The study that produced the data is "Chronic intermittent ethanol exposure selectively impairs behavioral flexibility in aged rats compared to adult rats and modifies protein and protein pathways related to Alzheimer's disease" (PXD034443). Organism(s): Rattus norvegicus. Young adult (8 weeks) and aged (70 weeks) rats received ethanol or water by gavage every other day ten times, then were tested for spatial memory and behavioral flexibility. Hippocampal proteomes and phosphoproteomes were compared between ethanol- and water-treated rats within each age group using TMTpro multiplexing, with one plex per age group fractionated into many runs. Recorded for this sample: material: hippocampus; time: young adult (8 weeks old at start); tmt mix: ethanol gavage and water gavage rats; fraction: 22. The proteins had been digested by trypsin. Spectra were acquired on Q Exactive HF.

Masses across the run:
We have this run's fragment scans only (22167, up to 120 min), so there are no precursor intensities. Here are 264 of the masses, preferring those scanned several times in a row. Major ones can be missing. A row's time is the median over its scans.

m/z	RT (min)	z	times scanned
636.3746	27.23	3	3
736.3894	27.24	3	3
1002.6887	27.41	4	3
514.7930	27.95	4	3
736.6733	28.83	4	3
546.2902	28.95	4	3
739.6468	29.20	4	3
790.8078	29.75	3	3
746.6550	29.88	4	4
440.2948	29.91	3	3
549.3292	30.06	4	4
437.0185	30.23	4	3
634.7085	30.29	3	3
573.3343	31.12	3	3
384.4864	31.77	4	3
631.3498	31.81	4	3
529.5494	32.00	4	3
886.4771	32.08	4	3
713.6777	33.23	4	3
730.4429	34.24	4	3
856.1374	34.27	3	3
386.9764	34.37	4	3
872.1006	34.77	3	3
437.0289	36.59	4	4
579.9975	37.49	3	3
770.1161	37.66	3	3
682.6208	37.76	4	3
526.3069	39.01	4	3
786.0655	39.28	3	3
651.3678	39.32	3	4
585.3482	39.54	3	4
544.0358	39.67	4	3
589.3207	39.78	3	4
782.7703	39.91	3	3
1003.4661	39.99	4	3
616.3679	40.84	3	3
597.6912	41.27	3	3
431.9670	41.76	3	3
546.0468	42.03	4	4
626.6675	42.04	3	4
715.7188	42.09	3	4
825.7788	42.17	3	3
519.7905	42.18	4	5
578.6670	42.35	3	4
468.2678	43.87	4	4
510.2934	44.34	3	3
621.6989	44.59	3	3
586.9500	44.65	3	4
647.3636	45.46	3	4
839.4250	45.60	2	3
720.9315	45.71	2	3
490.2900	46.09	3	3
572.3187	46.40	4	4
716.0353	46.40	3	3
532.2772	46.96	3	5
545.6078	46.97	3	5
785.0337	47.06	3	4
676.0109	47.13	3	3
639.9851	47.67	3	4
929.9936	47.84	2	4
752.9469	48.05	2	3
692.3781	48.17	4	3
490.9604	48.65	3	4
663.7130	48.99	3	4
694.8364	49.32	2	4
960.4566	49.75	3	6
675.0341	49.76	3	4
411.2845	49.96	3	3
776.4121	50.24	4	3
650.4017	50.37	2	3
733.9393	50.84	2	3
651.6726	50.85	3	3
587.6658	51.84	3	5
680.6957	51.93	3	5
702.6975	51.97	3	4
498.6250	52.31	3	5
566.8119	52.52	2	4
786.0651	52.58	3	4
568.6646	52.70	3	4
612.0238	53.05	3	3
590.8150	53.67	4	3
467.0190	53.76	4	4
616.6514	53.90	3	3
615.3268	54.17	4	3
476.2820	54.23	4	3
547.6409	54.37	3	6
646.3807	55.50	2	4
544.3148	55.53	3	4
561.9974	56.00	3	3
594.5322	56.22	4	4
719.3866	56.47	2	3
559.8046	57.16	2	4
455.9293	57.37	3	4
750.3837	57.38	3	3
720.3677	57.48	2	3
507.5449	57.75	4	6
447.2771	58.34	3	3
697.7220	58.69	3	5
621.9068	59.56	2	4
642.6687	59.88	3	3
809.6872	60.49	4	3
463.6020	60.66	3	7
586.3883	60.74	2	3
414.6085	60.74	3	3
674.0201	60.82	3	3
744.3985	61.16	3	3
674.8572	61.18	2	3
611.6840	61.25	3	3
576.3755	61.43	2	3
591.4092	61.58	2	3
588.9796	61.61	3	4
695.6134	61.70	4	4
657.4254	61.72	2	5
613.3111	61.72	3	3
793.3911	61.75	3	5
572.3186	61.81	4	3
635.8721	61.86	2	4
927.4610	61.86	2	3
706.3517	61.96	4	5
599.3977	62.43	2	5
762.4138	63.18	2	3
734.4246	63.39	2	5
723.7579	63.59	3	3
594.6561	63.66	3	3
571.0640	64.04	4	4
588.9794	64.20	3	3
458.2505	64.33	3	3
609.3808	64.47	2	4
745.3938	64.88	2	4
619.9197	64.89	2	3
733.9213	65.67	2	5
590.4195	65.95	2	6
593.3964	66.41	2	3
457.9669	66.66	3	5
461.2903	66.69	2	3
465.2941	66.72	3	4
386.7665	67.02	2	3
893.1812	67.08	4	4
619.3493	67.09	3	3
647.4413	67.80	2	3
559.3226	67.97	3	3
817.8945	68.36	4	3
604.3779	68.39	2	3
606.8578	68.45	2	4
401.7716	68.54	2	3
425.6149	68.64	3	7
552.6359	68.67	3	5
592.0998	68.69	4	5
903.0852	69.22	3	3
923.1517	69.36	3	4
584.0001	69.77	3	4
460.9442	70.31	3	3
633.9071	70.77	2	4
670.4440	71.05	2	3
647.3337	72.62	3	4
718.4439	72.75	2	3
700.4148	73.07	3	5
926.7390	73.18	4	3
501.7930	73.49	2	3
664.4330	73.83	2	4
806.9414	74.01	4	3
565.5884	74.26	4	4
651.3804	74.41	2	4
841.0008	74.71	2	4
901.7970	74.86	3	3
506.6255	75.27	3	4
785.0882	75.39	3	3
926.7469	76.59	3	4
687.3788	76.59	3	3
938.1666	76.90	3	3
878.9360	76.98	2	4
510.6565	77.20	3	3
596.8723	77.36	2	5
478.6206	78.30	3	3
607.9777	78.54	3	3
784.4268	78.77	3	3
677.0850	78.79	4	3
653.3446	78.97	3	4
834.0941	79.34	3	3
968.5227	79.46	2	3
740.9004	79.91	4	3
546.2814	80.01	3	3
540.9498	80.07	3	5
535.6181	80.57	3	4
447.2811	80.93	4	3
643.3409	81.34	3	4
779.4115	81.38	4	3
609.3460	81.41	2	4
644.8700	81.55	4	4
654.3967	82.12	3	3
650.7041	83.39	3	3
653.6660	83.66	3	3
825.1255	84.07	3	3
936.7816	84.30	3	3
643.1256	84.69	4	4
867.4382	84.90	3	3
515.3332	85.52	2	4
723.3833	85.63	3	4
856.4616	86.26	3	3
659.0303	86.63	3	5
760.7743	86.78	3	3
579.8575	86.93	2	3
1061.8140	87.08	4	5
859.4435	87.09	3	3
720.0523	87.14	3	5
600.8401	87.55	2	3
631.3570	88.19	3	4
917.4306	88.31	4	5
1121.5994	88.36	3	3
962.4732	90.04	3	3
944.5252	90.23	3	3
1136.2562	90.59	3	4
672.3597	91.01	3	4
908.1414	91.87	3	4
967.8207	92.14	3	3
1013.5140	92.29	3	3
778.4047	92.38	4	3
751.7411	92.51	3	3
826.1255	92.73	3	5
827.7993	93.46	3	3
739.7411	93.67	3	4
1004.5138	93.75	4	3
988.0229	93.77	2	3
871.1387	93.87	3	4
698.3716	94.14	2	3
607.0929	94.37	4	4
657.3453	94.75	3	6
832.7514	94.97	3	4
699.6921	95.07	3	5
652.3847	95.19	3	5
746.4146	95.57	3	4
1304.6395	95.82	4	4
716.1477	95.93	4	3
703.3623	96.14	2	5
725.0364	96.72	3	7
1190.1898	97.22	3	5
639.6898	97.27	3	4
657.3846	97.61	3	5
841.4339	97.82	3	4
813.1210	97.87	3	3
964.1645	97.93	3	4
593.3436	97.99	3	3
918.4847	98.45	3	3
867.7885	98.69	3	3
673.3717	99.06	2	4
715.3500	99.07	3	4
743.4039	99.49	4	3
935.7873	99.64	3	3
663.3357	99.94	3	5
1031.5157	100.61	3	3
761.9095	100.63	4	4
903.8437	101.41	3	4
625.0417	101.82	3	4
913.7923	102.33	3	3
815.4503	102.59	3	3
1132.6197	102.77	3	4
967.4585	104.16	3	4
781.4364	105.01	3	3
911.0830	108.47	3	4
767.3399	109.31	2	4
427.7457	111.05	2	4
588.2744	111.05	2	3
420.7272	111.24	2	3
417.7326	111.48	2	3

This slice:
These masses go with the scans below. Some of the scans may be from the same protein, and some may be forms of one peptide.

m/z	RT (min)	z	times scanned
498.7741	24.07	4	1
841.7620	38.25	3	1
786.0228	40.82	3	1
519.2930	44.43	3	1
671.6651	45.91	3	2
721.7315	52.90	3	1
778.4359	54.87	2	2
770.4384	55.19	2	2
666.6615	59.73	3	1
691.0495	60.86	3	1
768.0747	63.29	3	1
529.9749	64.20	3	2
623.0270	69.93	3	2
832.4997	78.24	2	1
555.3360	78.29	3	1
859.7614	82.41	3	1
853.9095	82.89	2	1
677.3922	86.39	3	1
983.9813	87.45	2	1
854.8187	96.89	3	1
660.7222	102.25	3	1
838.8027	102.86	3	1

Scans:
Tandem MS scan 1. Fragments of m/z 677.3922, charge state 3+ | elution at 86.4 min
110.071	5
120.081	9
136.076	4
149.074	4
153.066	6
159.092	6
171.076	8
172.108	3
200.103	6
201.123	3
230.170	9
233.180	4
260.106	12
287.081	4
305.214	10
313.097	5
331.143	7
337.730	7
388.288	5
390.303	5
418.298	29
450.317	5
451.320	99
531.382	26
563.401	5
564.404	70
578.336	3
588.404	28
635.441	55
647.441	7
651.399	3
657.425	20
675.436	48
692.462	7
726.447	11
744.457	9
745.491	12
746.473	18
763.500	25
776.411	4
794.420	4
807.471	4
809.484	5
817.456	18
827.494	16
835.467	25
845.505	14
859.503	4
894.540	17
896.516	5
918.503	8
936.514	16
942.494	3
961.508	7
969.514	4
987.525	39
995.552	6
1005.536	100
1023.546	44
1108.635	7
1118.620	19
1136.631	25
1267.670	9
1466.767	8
Ion assignments: 451.320 = y1+; 564.404 = y2+; 635.441 = y3+; 763.500 = y4+; 894.540 = y5+; 418.298 = b1+; 531.382 = b2+; 588.404 = b3+; 675.436 = b4+; 835.467 = b5+; 936.514 = b6+; 1023.546 = b7+; 1136.631 = b8+; 1267.670 = b9+; 1466.767 = b11+; 745.491 = y4-H2O+; 746.473 = y4-NH3+; 657.425 = b4-H2O+; 817.456 = b5-H2O+; 918.503 = b6-H2O+; 1005.536 = b7-H2O+; 1118.620 = b8-H2O+; 390.303 = a1+; 647.441 = a4+; 807.471 = a5+; 995.552 = a7+; 1108.635 = a8+; 172.108 = int QA-CO; 200.103 = int QA; 201.123 = int SL; 260.106 = int MQ; 331.143 = int MQA; 305.214 = whole tag
Leading candidate: [TMTpro]-ILGSC[Carbamidomethyl]TSLMQAIK[TMTpro]
Chance of being right: 0.99
From: Huntingtin interacting protein 1 (Hip1, A0ABK0LGQ7)

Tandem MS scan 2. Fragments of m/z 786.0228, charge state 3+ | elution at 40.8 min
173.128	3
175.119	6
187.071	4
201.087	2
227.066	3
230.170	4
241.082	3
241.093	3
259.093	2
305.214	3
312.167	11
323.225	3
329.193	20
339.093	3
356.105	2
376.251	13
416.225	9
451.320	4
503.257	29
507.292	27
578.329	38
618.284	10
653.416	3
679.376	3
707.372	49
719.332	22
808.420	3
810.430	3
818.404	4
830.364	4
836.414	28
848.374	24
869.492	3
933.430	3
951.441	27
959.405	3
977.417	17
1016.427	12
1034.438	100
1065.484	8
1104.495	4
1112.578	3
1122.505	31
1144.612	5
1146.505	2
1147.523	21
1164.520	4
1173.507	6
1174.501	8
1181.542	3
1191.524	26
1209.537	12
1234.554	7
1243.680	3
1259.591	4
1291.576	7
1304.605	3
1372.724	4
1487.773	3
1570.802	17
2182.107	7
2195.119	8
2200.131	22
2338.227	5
Ion assignments: 175.119 = y1+; 329.193 = y3+; 416.225 = y4+; 503.257 = y5+; 618.284 = y6+; 719.332 = y7+; 848.374 = y8+; 977.417 = y9+; 1034.438 = y10+; 1147.523 = y11+; 1234.554 = y12+; 1291.576 = y13+; 376.251 = b1+; 507.292 = b2+; 578.329 = b3+; 707.372 = b4+; 836.414 = b5+; 951.441 = b6+; 1065.484 = b7+; 1122.505 = b8+; 1209.537 = b9+; 312.167 = y3-NH3+; 830.364 = y8-H2O+; 959.405 = y9-H2O+; 1016.427 = y10-H2O+; 818.404 = b5-H2O+; 933.430 = b6-H2O+; 1104.495 = b8-H2O+; 1191.524 = b9-H2O+; 1304.605 = b10-H2O+; 679.376 = a4+; 808.420 = a5+; 1181.542 = a9+; 187.071 = int GE; 201.087 = int AE; 241.082 = int EE-H2O; 259.093 = int EE; 305.214 = whole tag
Leading candidate: [TMTpro]-AMAEEDNGSIGEETDSSPGR
Chance of being right: 0.99
From: Stromal interaction molecule 1 (Stim1, P84903)

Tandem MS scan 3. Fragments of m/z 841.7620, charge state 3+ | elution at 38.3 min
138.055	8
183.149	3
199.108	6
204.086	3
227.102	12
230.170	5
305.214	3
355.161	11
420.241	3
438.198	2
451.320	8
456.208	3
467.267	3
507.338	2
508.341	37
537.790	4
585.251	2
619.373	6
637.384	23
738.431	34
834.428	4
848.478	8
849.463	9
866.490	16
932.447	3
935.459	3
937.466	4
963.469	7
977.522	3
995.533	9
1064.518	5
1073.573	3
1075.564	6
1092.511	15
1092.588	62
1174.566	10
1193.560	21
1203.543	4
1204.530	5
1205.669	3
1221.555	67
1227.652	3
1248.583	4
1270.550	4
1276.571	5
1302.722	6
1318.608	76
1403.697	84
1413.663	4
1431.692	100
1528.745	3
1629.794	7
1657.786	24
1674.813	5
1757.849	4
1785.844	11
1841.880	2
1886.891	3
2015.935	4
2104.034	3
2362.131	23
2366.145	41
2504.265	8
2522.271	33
Ion assignments: 451.320 = y1+; 508.341 = y2+; 637.384 = y3+; 738.431 = y4+; 866.490 = y5+; 995.533 = y6+; 1092.588 = y7+; 1205.669 = y8+; 1302.722 = y9+; 2104.034 = y15+; 420.241 = b1+; 834.428 = b4+; 963.469 = b5+; 1092.511 = b6+; 1221.555 = b7+; 1318.608 = b8+; 1431.692 = b9+; 1528.745 = b10+; 1657.786 = b11+; 1785.844 = b12+; 1886.891 = b13+; 2015.935 = b14+; 619.373 = y3-H2O+; 848.478 = y5-H2O+; 849.463 = y5-NH3+; 977.522 = y6-H2O+; 1075.564 = y7-NH3+; 537.790 = y7-H2O++; 1203.543 = b7-H2O+; 1204.530 = b7-NH3+; 1064.518 = a6+; 1193.560 = a7+; 1403.697 = a9+; 1629.794 = a11+; 1757.849 = a12+; 199.108 = int EP-CO; 227.102 = int EP; 355.161 = int PEQ; 456.208 = int PEQT; 585.251 = int PEQTE; 305.214 = whole tag
Leading candidate: [TMTpro]-DREEEEEPLPEQTEGK[TMTpro]
Chance of being right: 0.99
From: WD repeat-containing protein 81 (Wdr81, D4A929)

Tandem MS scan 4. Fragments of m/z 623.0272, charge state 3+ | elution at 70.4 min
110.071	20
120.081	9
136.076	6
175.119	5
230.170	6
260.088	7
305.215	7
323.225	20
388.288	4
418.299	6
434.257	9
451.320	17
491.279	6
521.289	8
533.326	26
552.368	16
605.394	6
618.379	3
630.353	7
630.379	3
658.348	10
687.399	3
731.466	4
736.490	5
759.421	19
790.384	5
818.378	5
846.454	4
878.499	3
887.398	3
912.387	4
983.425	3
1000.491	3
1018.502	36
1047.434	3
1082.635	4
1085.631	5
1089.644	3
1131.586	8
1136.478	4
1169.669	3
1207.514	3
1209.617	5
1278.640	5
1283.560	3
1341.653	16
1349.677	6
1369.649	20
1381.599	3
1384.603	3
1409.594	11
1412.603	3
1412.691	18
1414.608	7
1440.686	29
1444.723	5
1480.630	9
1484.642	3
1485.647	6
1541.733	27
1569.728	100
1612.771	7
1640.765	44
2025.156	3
Ion assignments: 451.320 = y1+; 552.368 = y2+; 736.490 = y4+; 418.299 = b1+; 533.326 = b2+; 630.379 = b3+; 759.421 = b4+; 846.454 = b5+; 1018.502 = b7+; 1131.586 = b8+; 605.394 = y3-H2O+; 1000.491 = b7-H2O+; 260.088 = int SGD; 305.215 = whole tag
Leading candidate: [TMTpro]-IDPESGDLIATK[TMTpro]
Chance of being right: 0.99
From: FAT atypical cadherin 4 (Fat4, D3ZEH1)

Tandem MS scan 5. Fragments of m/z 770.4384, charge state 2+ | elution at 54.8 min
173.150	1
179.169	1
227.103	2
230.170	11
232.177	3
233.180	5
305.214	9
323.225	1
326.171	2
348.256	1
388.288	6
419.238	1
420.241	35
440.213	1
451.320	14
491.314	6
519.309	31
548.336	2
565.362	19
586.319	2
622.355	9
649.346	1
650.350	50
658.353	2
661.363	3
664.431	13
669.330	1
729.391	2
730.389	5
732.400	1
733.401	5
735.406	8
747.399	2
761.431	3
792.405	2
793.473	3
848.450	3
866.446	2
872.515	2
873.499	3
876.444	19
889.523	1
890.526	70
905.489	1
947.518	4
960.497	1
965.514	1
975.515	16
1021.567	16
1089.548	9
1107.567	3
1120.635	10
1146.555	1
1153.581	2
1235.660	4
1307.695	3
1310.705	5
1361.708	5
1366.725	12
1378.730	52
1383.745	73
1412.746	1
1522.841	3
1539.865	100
Ion assignments: 451.320 = y1+; 565.362 = y2+; 664.431 = y3+; 793.473 = y4+; 890.526 = y5+; 1021.567 = y6+; 1120.635 = y7+; 420.241 = b1+; 519.309 = b2+; 650.350 = b3+; 747.399 = b4+; 876.444 = b5+; 975.515 = b6+; 1089.548 = b7+; 548.336 = y2-NH3+; 872.515 = y5-H2O+; 873.499 = y5-NH3+; 729.391 = b4-H2O+; 491.314 = a2+; 622.355 = a3+; 848.450 = a5+; 947.518 = a6+; 761.431 = p-H2O++; 1539.865 = p+; 227.103 = int PE; 326.171 = int PEV; 440.213 = int PEVN; 305.214 = whole tag
Leading candidate: [TMTpro]-DVMPEVNK[TMTpro]
Chance of being right: 0.99
From: Glucose-6-phosphate isomerase (Gpi, Q6P6V0)

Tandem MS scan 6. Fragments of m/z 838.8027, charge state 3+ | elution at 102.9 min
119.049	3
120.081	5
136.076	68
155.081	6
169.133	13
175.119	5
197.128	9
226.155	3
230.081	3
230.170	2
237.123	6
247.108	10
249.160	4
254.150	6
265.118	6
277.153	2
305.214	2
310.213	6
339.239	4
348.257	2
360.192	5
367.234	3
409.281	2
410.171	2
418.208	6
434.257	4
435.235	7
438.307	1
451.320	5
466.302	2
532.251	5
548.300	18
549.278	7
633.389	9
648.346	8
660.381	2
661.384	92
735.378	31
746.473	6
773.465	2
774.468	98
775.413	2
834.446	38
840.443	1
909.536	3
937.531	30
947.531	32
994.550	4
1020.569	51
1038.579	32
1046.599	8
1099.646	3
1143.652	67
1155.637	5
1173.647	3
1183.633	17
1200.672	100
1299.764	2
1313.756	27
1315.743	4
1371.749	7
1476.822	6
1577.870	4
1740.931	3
Ion assignments: 175.119 = y1+; 435.235 = y3+; 549.278 = y4+; 648.346 = y5+; 735.378 = y6+; 834.446 = y7+; 947.531 = y8+; 1046.599 = y9+; 1143.652 = y10+; 1200.672 = y11+; 1313.756 = y12+; 1476.822 = y13+; 1577.870 = y14+; 1740.931 = y15+; 434.257 = b1+; 548.300 = b2+; 661.384 = b3+; 774.468 = b4+; 937.531 = b5+; 1038.579 = b6+; 1371.749 = b9+; 418.208 = y3-NH3+; 532.251 = y4-NH3+; 1020.569 = b6-H2O+; 1183.633 = b7-H2O+; 633.389 = a3+; 746.473 = a4+; 909.536 = a5+; 155.081 = int GP; 169.133 = int PV-CO; 197.128 = int PV; 237.123 = int YT-CO; 247.108 = int YT-H2O; 249.160 = int IY-CO; 254.150 = int GPV; 265.118 = int YT; 277.153 = int IY; 310.213 = int PVL; 367.234 = int IGPV; 409.281 = int PVLV; 136.076 = Imm-Y; 305.214 = whole tag
Leading candidate: [TMTpro]-ENLIYTYIGPVLVSVNPYR
Chance of being right: 0.99
From: Unconventional myosin-Ic (Myo1c, Q63355)

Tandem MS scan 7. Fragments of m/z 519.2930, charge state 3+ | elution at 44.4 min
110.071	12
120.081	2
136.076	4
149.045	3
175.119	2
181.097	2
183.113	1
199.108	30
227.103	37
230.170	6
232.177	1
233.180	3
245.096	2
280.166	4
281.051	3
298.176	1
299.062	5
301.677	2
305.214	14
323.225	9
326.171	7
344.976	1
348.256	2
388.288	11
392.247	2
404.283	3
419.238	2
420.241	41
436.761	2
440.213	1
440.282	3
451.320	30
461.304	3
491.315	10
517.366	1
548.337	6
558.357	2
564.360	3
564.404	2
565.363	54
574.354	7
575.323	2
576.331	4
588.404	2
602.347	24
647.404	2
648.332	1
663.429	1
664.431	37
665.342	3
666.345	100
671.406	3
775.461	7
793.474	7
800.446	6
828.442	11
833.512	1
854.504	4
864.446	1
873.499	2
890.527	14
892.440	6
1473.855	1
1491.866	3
Relative to scan 5, the neutral mass is about 15.99 Da heavier. The peaks in common include scan 5's b1+, y1+, y2+, y3+, y4+ and y5+. Shifted by that mass: scan 5's b3+ to 666.345, b5+ to 892.440.
Ion assignments: 451.320 = y1+; 565.363 = y2+; 664.431 = y3+; 793.474 = y4+; 890.527 = y5+; 420.241 = b1+; 666.345 = b3+; 892.440 = b5+; 548.337 = y2-NH3+; 647.404 = y3-NH3+; 775.461 = y4-H2O+; 873.499 = y5-NH3+; 436.761 = y5-H2O++; 602.347 = b3-CH4SO+; 648.332 = b3-H2O+; 828.442 = b5-CH4SO+; 392.247 = a1+; 491.315 = a2+; 864.446 = a5+; 199.108 = int PE-CO; 227.103 = int PE; 245.096 = int M[Oxidation]P; 326.171 = int PEV; 440.213 = int PEVN; 305.214 = whole tag
Leading candidate: [TMTpro]-DVM[Oxidation]PEVNK[TMTpro]
Chance of being right: 0.99
From: Glucose-6-phosphate isomerase (Gpi, Q6P6V0)

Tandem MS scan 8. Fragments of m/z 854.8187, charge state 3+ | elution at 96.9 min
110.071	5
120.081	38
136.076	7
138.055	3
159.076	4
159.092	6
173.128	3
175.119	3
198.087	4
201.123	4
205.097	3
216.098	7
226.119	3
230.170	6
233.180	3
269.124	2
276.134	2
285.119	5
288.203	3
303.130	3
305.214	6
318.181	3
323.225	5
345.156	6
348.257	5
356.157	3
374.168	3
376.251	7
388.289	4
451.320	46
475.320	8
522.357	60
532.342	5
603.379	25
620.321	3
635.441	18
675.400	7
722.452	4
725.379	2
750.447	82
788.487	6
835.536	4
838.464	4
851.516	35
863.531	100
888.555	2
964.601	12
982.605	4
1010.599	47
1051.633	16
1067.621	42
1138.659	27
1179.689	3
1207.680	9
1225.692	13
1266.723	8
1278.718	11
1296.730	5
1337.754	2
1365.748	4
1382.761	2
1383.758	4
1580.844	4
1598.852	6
Ion assignments: 451.320 = y1+; 522.357 = y2+; 635.441 = y3+; 851.516 = y5+; 964.601 = y6+; 1051.633 = y7+; 1179.689 = y8+; 1266.723 = y9+; 1337.754 = y10+; 376.251 = b1+; 475.320 = b2+; 532.342 = b3+; 603.379 = b4+; 750.447 = b5+; 863.531 = b6+; 1010.599 = b7+; 1067.621 = b8+; 1138.659 = b9+; 1225.692 = b10+; 1296.730 = b11+; 1383.758 = b12+; 1598.852 = b14+; 1207.680 = b10-H2O+; 1278.718 = b11-H2O+; 1365.748 = b12-H2O+; 1580.844 = b14-H2O+; 348.257 = a1+; 722.452 = a5+; 835.536 = a6+; 982.605 = a7+; 159.076 = int AS; 173.128 = int SL-CO; 198.087 = int SQ-H2O; 201.123 = int SL; 205.097 = int FG; 216.098 = int SQ; 276.134 = int GAF; 285.119 = int SQS-H2O; 303.130 = int SQS; 318.181 = int LFG; 374.168 = int SASQ; 120.081 = Imm-F; 305.214 = whole tag
Leading candidate: [TMTpro]-AVGAFLFGASASQSLTDIAK[TMTpro]
Chance of being right: 0.99
From: Phospholipid phosphatase 1 (Plpp1, O08564)

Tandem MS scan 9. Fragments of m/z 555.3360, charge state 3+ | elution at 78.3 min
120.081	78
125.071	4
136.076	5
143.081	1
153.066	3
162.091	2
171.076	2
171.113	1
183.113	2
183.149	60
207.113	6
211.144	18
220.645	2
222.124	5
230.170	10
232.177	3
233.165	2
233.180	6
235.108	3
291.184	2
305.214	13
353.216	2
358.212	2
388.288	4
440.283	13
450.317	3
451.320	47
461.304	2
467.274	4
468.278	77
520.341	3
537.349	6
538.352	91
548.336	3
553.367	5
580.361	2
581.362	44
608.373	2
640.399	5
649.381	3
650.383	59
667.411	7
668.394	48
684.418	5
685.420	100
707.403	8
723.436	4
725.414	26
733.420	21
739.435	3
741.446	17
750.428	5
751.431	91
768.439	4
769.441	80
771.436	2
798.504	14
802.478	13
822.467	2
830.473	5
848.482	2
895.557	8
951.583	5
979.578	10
Ion assignments: 451.320 = y1+; 538.352 = y2+; 685.420 = y3+; 798.504 = y4+; 895.557 = y5+; 468.278 = b1+; 581.362 = b2+; 668.394 = b3+; 769.441 = b4+; 979.578 = b6+; 520.341 = y2-H2O+; 667.411 = y3-H2O+; 650.383 = b3-H2O+; 751.431 = b4-H2O+; 848.482 = b5-H2O+; 440.283 = a1+; 553.367 = a2+; 640.399 = a3+; 741.446 = a4+; 951.583 = a6+; 183.149 = int PI-CO; 207.113 = int FS-CO; 211.144 = int PI; 235.108 = int FS; 358.212 = int PIF; 120.081 = Imm-F; 136.076 = Imm-Y; 305.214 = whole tag
Leading candidate: [TMTpro]-YLSTPIFSK[TMTpro]
Chance of being right: 0.99
From: Glutathione S-transferase Mu 1 (Gstm1, P04905)

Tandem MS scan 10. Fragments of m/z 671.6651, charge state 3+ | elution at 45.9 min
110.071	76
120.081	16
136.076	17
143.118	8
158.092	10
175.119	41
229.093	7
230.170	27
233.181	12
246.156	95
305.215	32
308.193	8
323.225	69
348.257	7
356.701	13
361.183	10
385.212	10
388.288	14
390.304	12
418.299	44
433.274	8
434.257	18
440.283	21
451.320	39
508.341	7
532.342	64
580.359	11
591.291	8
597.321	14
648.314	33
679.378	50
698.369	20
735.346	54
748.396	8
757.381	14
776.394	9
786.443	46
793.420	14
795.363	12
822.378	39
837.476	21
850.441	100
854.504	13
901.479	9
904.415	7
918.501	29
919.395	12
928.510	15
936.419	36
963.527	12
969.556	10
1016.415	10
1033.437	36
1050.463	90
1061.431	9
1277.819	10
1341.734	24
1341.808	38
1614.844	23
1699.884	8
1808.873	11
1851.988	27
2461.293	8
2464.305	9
Ion assignments: 175.119 = y1+; 246.156 = y2+; 361.183 = y3+; 591.291 = y5+; 648.314 = y6+; 735.346 = y7+; 822.378 = y8+; 936.419 = y9+; 1050.463 = y10+; 418.299 = b1+; 532.342 = b2+; 679.378 = b3+; 793.420 = b4+; 850.441 = b5+; 963.527 = b6+; 158.092 = y1-NH3+; 919.395 = y9-NH3+; 1033.437 = y10-NH3+; 776.394 = b4-NH3+; 786.443 = b5-CH4SO+; 390.304 = a1+; 229.093 = int NN; 305.215 = whole tag
Leading candidate: [TMTpro]-INM[Oxidation]NGINNSSGMVDAR
Chance of being right: 0.99
From: Ubiquitin-conjugating enzyme E2 variant 2 (Ube2v2, Q7M767)

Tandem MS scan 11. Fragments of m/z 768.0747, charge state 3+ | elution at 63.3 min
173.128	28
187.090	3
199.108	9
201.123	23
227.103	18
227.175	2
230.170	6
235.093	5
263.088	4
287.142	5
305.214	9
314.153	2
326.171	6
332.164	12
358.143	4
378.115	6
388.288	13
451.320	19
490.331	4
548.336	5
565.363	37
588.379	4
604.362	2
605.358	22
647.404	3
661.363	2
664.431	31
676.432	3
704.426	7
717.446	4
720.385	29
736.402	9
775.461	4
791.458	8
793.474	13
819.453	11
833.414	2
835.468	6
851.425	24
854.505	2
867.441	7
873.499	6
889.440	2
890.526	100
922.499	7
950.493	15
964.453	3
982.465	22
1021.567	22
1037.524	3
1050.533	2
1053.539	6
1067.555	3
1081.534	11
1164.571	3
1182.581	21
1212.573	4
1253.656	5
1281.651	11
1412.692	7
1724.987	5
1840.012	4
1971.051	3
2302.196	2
Relative to scan 5, the neutral mass is about 762.34 Da heavier. Shared peaks include that scan's y1+, y2+, y3+, y4+, y5+ and y6+. Shifted by that mass: that scan's b1+ to 1182.581 (b8+ here), b2+ to 1281.651 (b9+ here), b3+ to 1412.692 (b10+ here).
Ion assignments: 451.320 = y1+; 565.363 = y2+; 664.431 = y3+; 793.474 = y4+; 890.526 = y5+; 1021.567 = y6+; 1724.987 = y10+; 1840.012 = y11+; 1971.051 = y12+; 201.123 = b2+; 332.164 = b3+; 1067.555 = b7+; 1182.581 = b8+; 1281.651 = b9+; 1412.692 = b10+; 548.336 = y2-NH3+; 647.404 = y3-NH3+; 775.461 = y4-H2O+; 873.499 = y5-NH3+; 314.153 = b3-H2O+; 1050.533 = b7-NH3+; 1164.571 = b8-H2O+; 173.128 = a2+; 1253.656 = a9+; 2302.196 = p+; 199.108 = int PE-CO; 227.103 = int PE; 235.093 = int MM-CO; 263.088 = int MM; 326.171 = int PEV; 358.143 = int MPE; 378.115 = int MMD; 490.331 = int GK[TMTpro]; 605.358 = int DGK[TMTpro]; 704.426 = int GK[TMTpro]DV; 720.385 = int DGK[TMTpro]D; 736.402 = int MDGK[TMTpro]; 305.214 = whole tag
Leading candidate: SIMMDGK[TMTpro]DVMPEVNK[TMTpro]
Chance of being right: 0.99
From: Glucose-6-phosphate isomerase (Gpi, Q6P6V0)

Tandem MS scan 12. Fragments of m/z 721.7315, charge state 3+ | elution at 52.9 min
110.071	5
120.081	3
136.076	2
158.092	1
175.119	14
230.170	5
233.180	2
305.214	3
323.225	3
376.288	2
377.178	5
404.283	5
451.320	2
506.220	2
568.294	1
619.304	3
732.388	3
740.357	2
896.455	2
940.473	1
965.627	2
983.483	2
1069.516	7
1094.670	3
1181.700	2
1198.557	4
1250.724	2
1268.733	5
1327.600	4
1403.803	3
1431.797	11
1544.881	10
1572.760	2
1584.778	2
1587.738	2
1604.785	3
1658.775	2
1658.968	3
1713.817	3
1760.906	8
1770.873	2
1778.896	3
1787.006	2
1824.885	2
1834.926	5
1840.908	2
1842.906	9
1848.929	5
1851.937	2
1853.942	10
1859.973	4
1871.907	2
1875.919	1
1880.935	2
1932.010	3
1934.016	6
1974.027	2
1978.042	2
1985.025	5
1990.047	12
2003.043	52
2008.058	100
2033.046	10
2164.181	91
Ion assignments: 175.119 = y1+; 377.178 = y3+; 506.220 = y4+; 619.304 = y5+; 732.388 = y6+; 1069.516 = y9+; 1198.557 = y10+; 1327.600 = y11+; 404.283 = b1+; 965.627 = b3+; 1094.670 = b4+; 1181.700 = b5+; 1268.733 = b6+; 1431.797 = b7+; 1544.881 = b8+; 1787.006 = b10+; 158.092 = y1-NH3+; 1250.724 = b6-H2O+; 376.288 = a1+; 1403.803 = a7+; 136.076 = Imm-Y; 305.214 = whole tag
Leading candidate: [TMTpro]-VK[TMTpro]EESSYLLESN[Deamidated]R
Chance of being right: 0.98
From: Protein RUFY3 (Rufy3, Q5FVJ0)

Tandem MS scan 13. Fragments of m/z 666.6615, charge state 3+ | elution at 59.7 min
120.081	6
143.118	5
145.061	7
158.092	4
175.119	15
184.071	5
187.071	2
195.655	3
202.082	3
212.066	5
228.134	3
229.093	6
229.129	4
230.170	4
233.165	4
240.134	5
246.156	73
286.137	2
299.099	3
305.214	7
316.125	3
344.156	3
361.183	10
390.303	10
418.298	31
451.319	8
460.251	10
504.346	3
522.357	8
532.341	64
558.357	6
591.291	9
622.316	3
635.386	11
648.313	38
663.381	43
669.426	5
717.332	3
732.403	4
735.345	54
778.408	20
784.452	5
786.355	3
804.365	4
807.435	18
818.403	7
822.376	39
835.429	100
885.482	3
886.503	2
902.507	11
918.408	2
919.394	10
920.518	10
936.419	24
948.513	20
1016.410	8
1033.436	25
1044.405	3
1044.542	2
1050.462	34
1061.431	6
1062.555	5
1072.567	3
Compared with scan 10, the neutral mass is about 15.01 Da lighter. Shared peaks include scan 10's y2+, y3+, y5+, y6+, y7+, y8+, y9+ and y10+. Moved by the same mass: scan 10's b4+ to 778.408, b5+ to 835.429, b6+ to 948.513.
Ion assignments: 175.119 = y1+; 246.156 = y2+; 361.183 = y3+; 460.251 = y4+; 591.291 = y5+; 648.313 = y6+; 735.345 = y7+; 822.376 = y8+; 936.419 = y9+; 1050.462 = y10+; 418.298 = b1+; 532.341 = b2+; 663.381 = b3+; 778.408 = b4+; 835.429 = b5+; 948.513 = b6+; 1062.555 = b7+; 158.092 = y1-NH3+; 229.129 = y2-NH3+; 344.156 = y3-NH3+; 717.332 = y7-H2O+; 804.365 = y8-H2O+; 918.408 = y9-H2O+; 919.394 = y9-NH3+; 1033.436 = y10-NH3+; 818.403 = b5-NH3+; 1044.542 = b7-H2O+; 390.303 = a1+; 504.346 = a2+; 635.386 = a3+; 807.435 = a5+; 920.518 = a6+; 145.061 = int SG; 184.071 = int NS-H2O; 187.071 = int DA; 202.082 = int NS; 228.134 = int IN; 229.093 = int NN; 286.137 = int N[Deamidated]GI; 316.125 = int NNS; 305.214 = whole tag
Leading candidate: [TMTpro]-INMN[Deamidated]GINNSSGMVDAR
Chance of being right: 0.99
From: Ubiquitin-conjugating enzyme E2 variant 2 (Ube2v2, Q7M767)

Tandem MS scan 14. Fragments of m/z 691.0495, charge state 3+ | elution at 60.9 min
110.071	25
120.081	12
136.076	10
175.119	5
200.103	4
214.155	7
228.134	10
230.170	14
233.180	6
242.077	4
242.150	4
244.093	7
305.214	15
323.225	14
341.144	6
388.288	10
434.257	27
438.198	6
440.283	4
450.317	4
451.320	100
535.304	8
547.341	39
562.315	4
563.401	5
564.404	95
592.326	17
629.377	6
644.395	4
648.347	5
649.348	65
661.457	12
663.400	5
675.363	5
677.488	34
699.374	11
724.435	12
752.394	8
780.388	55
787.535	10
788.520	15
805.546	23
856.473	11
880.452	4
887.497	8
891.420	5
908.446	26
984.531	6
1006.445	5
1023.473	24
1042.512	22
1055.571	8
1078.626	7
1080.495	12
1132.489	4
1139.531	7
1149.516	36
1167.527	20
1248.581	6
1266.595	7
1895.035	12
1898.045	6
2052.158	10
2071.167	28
Ion assignments: 451.320 = y1+; 564.404 = y2+; 677.488 = y3+; 805.546 = y4+; 434.257 = b1+; 535.304 = b2+; 649.348 = b3+; 780.388 = b4+; 908.446 = b5+; 1023.473 = b6+; 1080.495 = b7+; 1167.527 = b8+; 1266.595 = b9+; 787.535 = y4-H2O+; 788.520 = y4-NH3+; 891.420 = b5-NH3+; 1006.445 = b6-NH3+; 1149.516 = b8-H2O+; 1248.581 = b9-H2O+; 752.394 = a4+; 880.452 = a5+; 1139.531 = a8+; 214.155 = int QI-CO; 228.134 = int VQ; 242.150 = int QI; 244.093 = int QD; 305.214 = whole tag
Leading candidate: [TMTpro]-ETNMQDGSVQIIK[TMTpro]
Chance of being right: 0.99
From: Protein kintoun (Dnaaf2, Q5FVL7)

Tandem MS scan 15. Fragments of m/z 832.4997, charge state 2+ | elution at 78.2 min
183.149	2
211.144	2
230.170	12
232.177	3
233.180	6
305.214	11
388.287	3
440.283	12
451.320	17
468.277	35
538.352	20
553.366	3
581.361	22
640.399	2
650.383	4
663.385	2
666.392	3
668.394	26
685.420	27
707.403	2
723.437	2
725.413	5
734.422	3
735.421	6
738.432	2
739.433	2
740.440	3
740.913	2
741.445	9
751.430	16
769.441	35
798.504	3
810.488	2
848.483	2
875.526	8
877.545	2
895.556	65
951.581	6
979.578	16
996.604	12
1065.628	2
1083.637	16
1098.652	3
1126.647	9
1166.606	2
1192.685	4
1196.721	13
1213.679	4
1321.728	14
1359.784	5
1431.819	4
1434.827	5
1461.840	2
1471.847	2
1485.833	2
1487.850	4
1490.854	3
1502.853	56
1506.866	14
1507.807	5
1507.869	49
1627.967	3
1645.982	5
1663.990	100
The same neutral mass as scan 9, in a different charge state and at about the same time. Recurring here: scan 9's b3+, b4+, b6+, y1+, y2+, y3+, y4+ and y5+.
Ion assignments: 451.320 = y1+; 538.352 = y2+; 685.420 = y3+; 798.504 = y4+; 895.556 = y5+; 996.604 = y6+; 1083.637 = y7+; 1196.721 = y8+; 468.277 = b1+; 581.361 = b2+; 668.394 = b3+; 769.441 = b4+; 979.578 = b6+; 1126.647 = b7+; 1213.679 = b8+; 877.545 = y5-H2O+; 1065.628 = y7-H2O+; 650.383 = b3-H2O+; 751.430 = b4-H2O+; 848.483 = b5-H2O+; 440.283 = a1+; 553.366 = a2+; 640.399 = a3+; 741.445 = a4+; 951.581 = a6+; 1098.652 = a7+; 1663.990 = p+; 183.149 = int PI-CO; 211.144 = int PI; 305.214 = whole tag
Leading candidate: [TMTpro]-YLSTPIFSK[TMTpro]
Chance of being right: 0.99
From: Glutathione S-transferase Mu 1 (Gstm1, P04905)

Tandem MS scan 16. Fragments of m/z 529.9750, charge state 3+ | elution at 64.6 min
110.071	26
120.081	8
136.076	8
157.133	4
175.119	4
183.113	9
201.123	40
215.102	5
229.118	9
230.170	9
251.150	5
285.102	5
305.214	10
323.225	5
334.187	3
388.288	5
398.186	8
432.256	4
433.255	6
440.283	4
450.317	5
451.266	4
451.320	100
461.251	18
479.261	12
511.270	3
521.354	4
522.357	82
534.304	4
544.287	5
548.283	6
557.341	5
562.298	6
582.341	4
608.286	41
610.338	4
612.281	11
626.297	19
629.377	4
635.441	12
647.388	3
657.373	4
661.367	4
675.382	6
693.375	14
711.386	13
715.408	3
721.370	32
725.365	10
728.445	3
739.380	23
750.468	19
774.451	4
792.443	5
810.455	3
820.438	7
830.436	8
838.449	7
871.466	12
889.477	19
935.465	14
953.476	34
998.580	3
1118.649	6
Ion assignments: 451.320 = y1+; 522.357 = y2+; 635.441 = y3+; 750.468 = y4+; 229.118 = b2+; 479.261 = b4+; 626.297 = b5+; 739.380 = b6+; 838.449 = b7+; 953.476 = b8+; 461.251 = b4-H2O+; 562.298 = b5-CH4SO+; 608.286 = b5-H2O+; 675.382 = b6-CH4SO+; 721.370 = b6-H2O+; 774.451 = b7-CH4SO+; 820.438 = b7-H2O+; 889.477 = b8-CH4SO+; 935.465 = b8-H2O+; 201.123 = a2+; 451.266 = a4+; 711.386 = a6+; 810.455 = a7+; 215.102 = int VD; 251.150 = int LH; 285.102 = int HM[Oxidation]; 398.186 = int LHM[Oxidation]; 511.270 = int LHM[Oxidation]L; 110.071 = Imm-H; 305.214 = whole tag
Leading candidate: EVLHM[Oxidation]LVDLAK[TMTpro]
Chance of being right: 0.99
From: Glucose-6-phosphate isomerase (Gpi, Q6P6V0)

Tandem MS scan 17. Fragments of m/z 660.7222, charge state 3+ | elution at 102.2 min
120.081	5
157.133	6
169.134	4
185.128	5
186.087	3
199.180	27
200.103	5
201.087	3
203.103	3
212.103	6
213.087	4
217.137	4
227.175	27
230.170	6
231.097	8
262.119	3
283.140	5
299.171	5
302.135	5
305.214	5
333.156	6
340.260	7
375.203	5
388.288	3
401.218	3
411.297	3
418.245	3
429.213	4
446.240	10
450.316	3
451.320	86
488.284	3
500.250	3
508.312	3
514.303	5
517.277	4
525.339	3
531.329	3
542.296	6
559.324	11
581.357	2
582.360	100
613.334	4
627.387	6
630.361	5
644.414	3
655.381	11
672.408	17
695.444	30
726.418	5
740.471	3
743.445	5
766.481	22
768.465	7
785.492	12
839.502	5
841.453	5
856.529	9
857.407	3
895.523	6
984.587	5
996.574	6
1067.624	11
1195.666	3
Ion assignments: 451.320 = y1+; 582.360 = y2+; 695.444 = y3+; 766.481 = y4+; 895.523 = y5+; 996.574 = y6+; 1195.666 = y8+; 227.175 = b2+; 340.260 = b3+; 411.297 = b4+; 525.339 = b5+; 672.408 = b6+; 785.492 = b7+; 856.529 = b8+; 984.587 = b9+; 508.312 = b5-NH3+; 655.381 = b6-NH3+; 768.465 = b7-NH3+; 839.502 = b8-NH3+; 1067.624 = b10-H2O+; 199.180 = a2+; 644.414 = a6+; 157.133 = int LA-CO; 185.128 = int LA; 186.087 = int AN; 200.103 = int AQ; 201.087 = int EA; 203.103 = int TE-CO; 213.087 = int TE-H2O; 231.097 = int TE; 262.119 = int NF; 299.171 = int LAN; 302.135 = int TEA; 333.156 = int ANF; 375.203 = int NFL; 446.240 = int LANF; 120.081 = Imm-F; 305.214 = whole tag
Leading candidate: ILLANFLAQTEALMK[TMTpro]
Chance of being right: 0.99
From: Glucose-6-phosphate isomerase (Gpi, Q6P6V0)

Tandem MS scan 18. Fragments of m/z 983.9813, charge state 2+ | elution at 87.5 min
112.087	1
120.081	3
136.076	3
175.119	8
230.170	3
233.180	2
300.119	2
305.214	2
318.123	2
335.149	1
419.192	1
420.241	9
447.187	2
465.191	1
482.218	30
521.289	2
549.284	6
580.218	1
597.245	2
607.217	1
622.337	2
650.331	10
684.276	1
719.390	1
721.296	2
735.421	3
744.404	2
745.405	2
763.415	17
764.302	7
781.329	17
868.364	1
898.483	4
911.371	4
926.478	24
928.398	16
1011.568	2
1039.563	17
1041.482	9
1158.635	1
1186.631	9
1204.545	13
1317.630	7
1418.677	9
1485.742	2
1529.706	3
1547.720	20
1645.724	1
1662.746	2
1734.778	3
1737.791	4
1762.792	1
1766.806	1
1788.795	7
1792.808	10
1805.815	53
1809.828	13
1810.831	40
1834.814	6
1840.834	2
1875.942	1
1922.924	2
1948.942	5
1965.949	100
Ion assignments: 175.119 = y1+; 335.149 = y2+; 482.218 = y3+; 597.245 = y4+; 684.276 = y5+; 781.329 = y6+; 928.398 = y7+; 1041.482 = y8+; 1204.545 = y9+; 1317.630 = y10+; 1418.677 = y11+; 1547.720 = y12+; 420.241 = b1+; 549.284 = b2+; 650.331 = b3+; 763.415 = b4+; 926.478 = b5+; 1039.563 = b6+; 1186.631 = b7+; 1485.742 = b10+; 318.123 = y2-NH3+; 465.191 = y3-NH3+; 580.218 = y4-NH3+; 764.302 = y6-NH3+; 911.371 = y7-NH3+; 1529.706 = y12-H2O+; 745.405 = b4-H2O+; 521.289 = a2+; 622.337 = a3+; 735.421 = a4+; 898.483 = a5+; 1011.568 = a6+; 1158.635 = a7+; 300.119 = int PSD; 447.187 = int FPSD; 607.217 = int PSDFC[Carbamidomethyl]; 112.087 = Imm-R-NH3; 120.081 = Imm-F; 136.076 = Imm-Y; 305.214 = whole tag
Leading candidate: [TMTpro]-DETLYIFPSDFC[Carbamidomethyl]R
Chance of being right: 0.99
From: Lysosome membrane protein 2 (Scarb2, P27615)

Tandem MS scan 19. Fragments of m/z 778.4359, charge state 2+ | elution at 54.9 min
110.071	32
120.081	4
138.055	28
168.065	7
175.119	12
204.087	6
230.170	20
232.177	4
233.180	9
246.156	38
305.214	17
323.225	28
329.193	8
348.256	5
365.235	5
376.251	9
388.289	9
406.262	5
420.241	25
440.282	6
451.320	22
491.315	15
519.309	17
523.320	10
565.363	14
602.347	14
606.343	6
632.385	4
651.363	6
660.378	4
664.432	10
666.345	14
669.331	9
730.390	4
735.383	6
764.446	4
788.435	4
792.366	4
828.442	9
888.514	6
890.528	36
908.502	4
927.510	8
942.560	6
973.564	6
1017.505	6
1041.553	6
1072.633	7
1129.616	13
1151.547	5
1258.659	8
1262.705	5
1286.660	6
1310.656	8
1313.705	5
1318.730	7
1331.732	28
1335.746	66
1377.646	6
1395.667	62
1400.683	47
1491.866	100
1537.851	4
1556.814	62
Same neutral mass as scan 7, at another charge, but 10 min later. The peaks in common include scan 7's b1+, b3+, y1+, y2+, y3+ and y5+.
Ion assignments: 451.320 = y1+; 565.363 = y2+; 664.432 = y3+; 890.528 = y5+; 420.241 = b1+; 519.309 = b2+; 666.345 = b3+; 973.564 = y6-CH4SO+; 1072.633 = y7-CH4SO+; 602.347 = b3-CH4SO+; 828.442 = b5-CH4SO+; 927.510 = b6-CH4SO+; 1041.553 = b7-CH4SO+; 491.315 = a2+; 305.214 = whole tag
Leading candidate: [TMTpro]-DVM[Oxidation]PEVNK[TMTpro]
Chance of being right: 0.99
From: Glucose-6-phosphate isomerase (Gpi, Q6P6V0)

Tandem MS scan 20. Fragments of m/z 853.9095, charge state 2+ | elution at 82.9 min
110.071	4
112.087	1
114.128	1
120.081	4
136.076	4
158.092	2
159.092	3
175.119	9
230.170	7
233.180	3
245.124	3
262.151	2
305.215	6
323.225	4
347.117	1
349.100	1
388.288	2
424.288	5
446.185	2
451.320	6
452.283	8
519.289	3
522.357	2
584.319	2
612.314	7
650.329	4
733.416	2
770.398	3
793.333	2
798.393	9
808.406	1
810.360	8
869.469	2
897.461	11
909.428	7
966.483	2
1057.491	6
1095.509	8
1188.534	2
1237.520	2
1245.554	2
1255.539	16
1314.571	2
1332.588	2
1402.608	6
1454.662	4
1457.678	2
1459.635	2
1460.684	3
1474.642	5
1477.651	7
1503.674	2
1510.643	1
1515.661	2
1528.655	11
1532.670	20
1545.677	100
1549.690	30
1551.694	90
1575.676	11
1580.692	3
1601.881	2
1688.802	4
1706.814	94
Ion assignments: 175.119 = y1+; 262.151 = y2+; 519.289 = y5+; 650.329 = y6+; 810.360 = y7+; 909.428 = y8+; 1095.509 = y9+; 1255.539 = y10+; 452.283 = b1+; 612.314 = b2+; 798.393 = b3+; 897.461 = b4+; 1057.491 = b5+; 1188.534 = b6+; 1245.554 = b7+; 1332.588 = b8+; 158.092 = y1-NH3+; 245.124 = y2-NH3+; 793.333 = y7-NH3+; 1237.520 = y10-H2O+; 1314.571 = b8-H2O+; 424.288 = a1+; 584.319 = a2+; 770.398 = a3+; 869.469 = a4+; 1706.814 = p+; 349.100 = int C[Carbamidomethyl]MG; 446.185 = int C[Carbamidomethyl]WV; 112.087 = Imm-R-NH3; 120.081 = Imm-F; 159.092 = Imm-W; 305.215 = whole tag
Leading candidate: [TMTpro]-FC[Carbamidomethyl]WVC[Carbamidomethyl]MGSLSR
Chance of being right: 0.99
From: E3 ubiquitin-protein ligase RNF14 (Rnf14, A6J3G1)

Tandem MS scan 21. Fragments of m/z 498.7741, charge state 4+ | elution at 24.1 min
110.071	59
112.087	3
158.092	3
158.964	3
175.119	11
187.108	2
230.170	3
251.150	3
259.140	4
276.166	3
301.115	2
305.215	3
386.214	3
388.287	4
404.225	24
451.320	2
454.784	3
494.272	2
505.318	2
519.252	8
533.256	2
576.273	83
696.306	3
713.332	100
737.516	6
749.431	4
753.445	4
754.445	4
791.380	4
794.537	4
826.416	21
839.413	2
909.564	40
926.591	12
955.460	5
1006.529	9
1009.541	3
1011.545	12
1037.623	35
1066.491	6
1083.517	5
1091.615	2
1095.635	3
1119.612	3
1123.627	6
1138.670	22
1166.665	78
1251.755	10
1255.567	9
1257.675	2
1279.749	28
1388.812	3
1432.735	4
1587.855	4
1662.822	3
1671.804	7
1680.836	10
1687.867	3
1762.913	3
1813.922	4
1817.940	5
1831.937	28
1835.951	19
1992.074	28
Ion assignments: 175.119 = y1+; 276.166 = y2+; 404.225 = y3+; 519.252 = y4+; 576.273 = y5+; 713.332 = y6+; 826.416 = y7+; 955.460 = y8+; 1083.517 = y9+; 1255.567 = y11+; 737.516 = b1+; 794.537 = b2+; 909.564 = b3+; 1037.623 = b4+; 1166.665 = b5+; 1279.749 = b6+; 158.092 = y1-NH3+; 259.140 = y2-NH3+; 386.214 = y3-H2O+; 696.306 = y6-NH3+; 1066.491 = y9-NH3+; 533.256 = y9-H2O++; 1138.670 = a5+; 1251.755 = a6+; 494.272 = p-H2O++++; 1992.074 = p+; 251.150 = int LH; 301.115 = int GDQ; 110.071 = Imm-H; 112.087 = Imm-R-NH3; 305.215 = whole tag
Leading candidate: [TMTpro]-K[TMTpro]GDQELHGDQTR
Chance of being right: 0.99
From: Cell adhesion molecule 3 (Cadm3, Q1WIM3)

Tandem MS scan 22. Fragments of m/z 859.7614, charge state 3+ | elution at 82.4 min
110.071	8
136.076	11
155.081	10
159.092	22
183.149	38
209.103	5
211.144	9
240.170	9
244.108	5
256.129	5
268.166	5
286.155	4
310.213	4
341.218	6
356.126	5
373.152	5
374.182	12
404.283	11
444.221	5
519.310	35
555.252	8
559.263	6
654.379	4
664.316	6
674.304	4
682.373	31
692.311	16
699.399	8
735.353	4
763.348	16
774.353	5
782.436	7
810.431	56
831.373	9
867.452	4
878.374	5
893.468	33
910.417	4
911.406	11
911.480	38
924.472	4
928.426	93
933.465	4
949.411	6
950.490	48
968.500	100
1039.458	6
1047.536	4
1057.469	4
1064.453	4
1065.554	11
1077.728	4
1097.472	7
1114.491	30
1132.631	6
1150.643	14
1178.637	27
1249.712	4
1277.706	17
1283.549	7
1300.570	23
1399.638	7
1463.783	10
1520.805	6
Ion assignments: 374.182 = y3+; 559.263 = y5+; 774.353 = y7+; 831.373 = y8+; 928.426 = y9+; 1057.469 = y10+; 1114.491 = y11+; 1300.570 = y12+; 1399.638 = y13+; 404.283 = b1+; 519.310 = b2+; 682.373 = b3+; 810.431 = b4+; 911.480 = b5+; 968.500 = b6+; 1065.554 = b7+; 1178.637 = b8+; 1277.706 = b9+; 1463.783 = b10+; 1520.805 = b11+; 910.417 = y9-H2O+; 911.406 = y9-NH3+; 1039.458 = y10-H2O+; 1097.472 = y11-NH3+; 1283.549 = y12-NH3+; 893.468 = b5-H2O+; 950.490 = b6-H2O+; 1047.536 = b7-H2O+; 654.379 = a3+; 782.436 = a4+; 1150.643 = a8+; 1249.712 = a9+; 155.081 = int GP; 183.149 = int PI-CO; 209.103 = int HA; 211.144 = int PI; 244.108 = int WG; 256.129 = int TGP; 268.166 = int GPI; 286.155 = int VW; 310.213 = int PIV; 373.152 = int WGE; 555.252 = int PGTNGQ; 110.071 = Imm-H; 136.076 = Imm-Y; 159.092 = Imm-W
Leading candidate: [TMTpro]-VDYQTGPIVWGEPGTNGQHAF
Chance of being right: 0.99
From: Glucose-6-phosphate isomerase (Gpi, Q6P6V0)

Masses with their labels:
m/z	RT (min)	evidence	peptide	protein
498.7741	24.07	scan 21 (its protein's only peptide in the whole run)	[TMTpro]-K[TMTpro]GDQELHGDQTR	Cadm3 (rests on one peptide)
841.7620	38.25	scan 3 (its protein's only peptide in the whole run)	[TMTpro]-DREEEEEPLPEQTEGK[TMTpro]	Wdr81 (rests on one peptide)
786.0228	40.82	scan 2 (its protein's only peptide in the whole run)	[TMTpro]-AMAEEDNGSIGEETDSSPGR	Stim1 (rests on one peptide)
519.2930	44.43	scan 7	[TMTpro]-DVM[Oxidation]PEVNK[TMTpro]	Gpi
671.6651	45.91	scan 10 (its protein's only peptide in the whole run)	[TMTpro]-INM[Oxidation]NGINNSSGMVDAR	Ube2v2 (rests on one peptide)
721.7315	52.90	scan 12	[TMTpro]-VK[TMTpro]EESSYLLESN[Deamidated]R	Rufy3
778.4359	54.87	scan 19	[TMTpro]-DVM[Oxidation]PEVNK[TMTpro]	Gpi
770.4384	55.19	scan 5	[TMTpro]-DVMPEVNK[TMTpro]	Gpi
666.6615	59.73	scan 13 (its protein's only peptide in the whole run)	[TMTpro]-INMN[Deamidated]GINNSSGMVDAR	Ube2v2 (rests on one peptide)
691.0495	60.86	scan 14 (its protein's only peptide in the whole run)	[TMTpro]-ETNMQDGSVQIIK[TMTpro]	Dnaaf2 (rests on one peptide)
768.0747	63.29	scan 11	SIMMDGK[TMTpro]DVMPEVNK[TMTpro]	Gpi
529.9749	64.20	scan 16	EVLHM[Oxidation]LVDLAK[TMTpro]	Gpi
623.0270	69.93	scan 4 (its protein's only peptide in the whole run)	[TMTpro]-IDPESGDLIATK[TMTpro]	Fat4 (rests on one peptide)
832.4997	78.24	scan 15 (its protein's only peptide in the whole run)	[TMTpro]-YLSTPIFSK[TMTpro]	Gstm1 (rests on one peptide)
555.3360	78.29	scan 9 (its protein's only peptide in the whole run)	[TMTpro]-YLSTPIFSK[TMTpro]	Gstm1 (rests on one peptide)
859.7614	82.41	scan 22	[TMTpro]-VDYQTGPIVWGEPGTNGQHAF	Gpi
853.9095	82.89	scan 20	[TMTpro]-FC[Carbamidomethyl]WVC[Carbamidomethyl]MGSLSR	Rnf14
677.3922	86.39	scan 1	[TMTpro]-ILGSC[Carbamidomethyl]TSLMQAIK[TMTpro]	Hip1
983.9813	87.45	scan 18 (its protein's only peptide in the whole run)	[TMTpro]-DETLYIFPSDFC[Carbamidomethyl]R	Scarb2 (rests on one peptide)
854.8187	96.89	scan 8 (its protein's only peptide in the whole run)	[TMTpro]-AVGAFLFGASASQSLTDIAK[TMTpro]	Plpp1 (rests on one peptide)
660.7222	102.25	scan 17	ILLANFLAQTEALMK[TMTpro]	Gpi
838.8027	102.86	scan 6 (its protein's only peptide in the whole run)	[TMTpro]-ENLIYTYIGPVLVSVNPYR	Myo1c (rests on one peptide)

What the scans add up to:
- Scans 5, 7, 11, 16, 17, 19 and 22: 5 peptides of Glucose-6-phosphate isomerase (Gpi, Q6P6V0). These scans cover residues 63-73, 110-124, 371-391 and 424-438 of its 558 residues.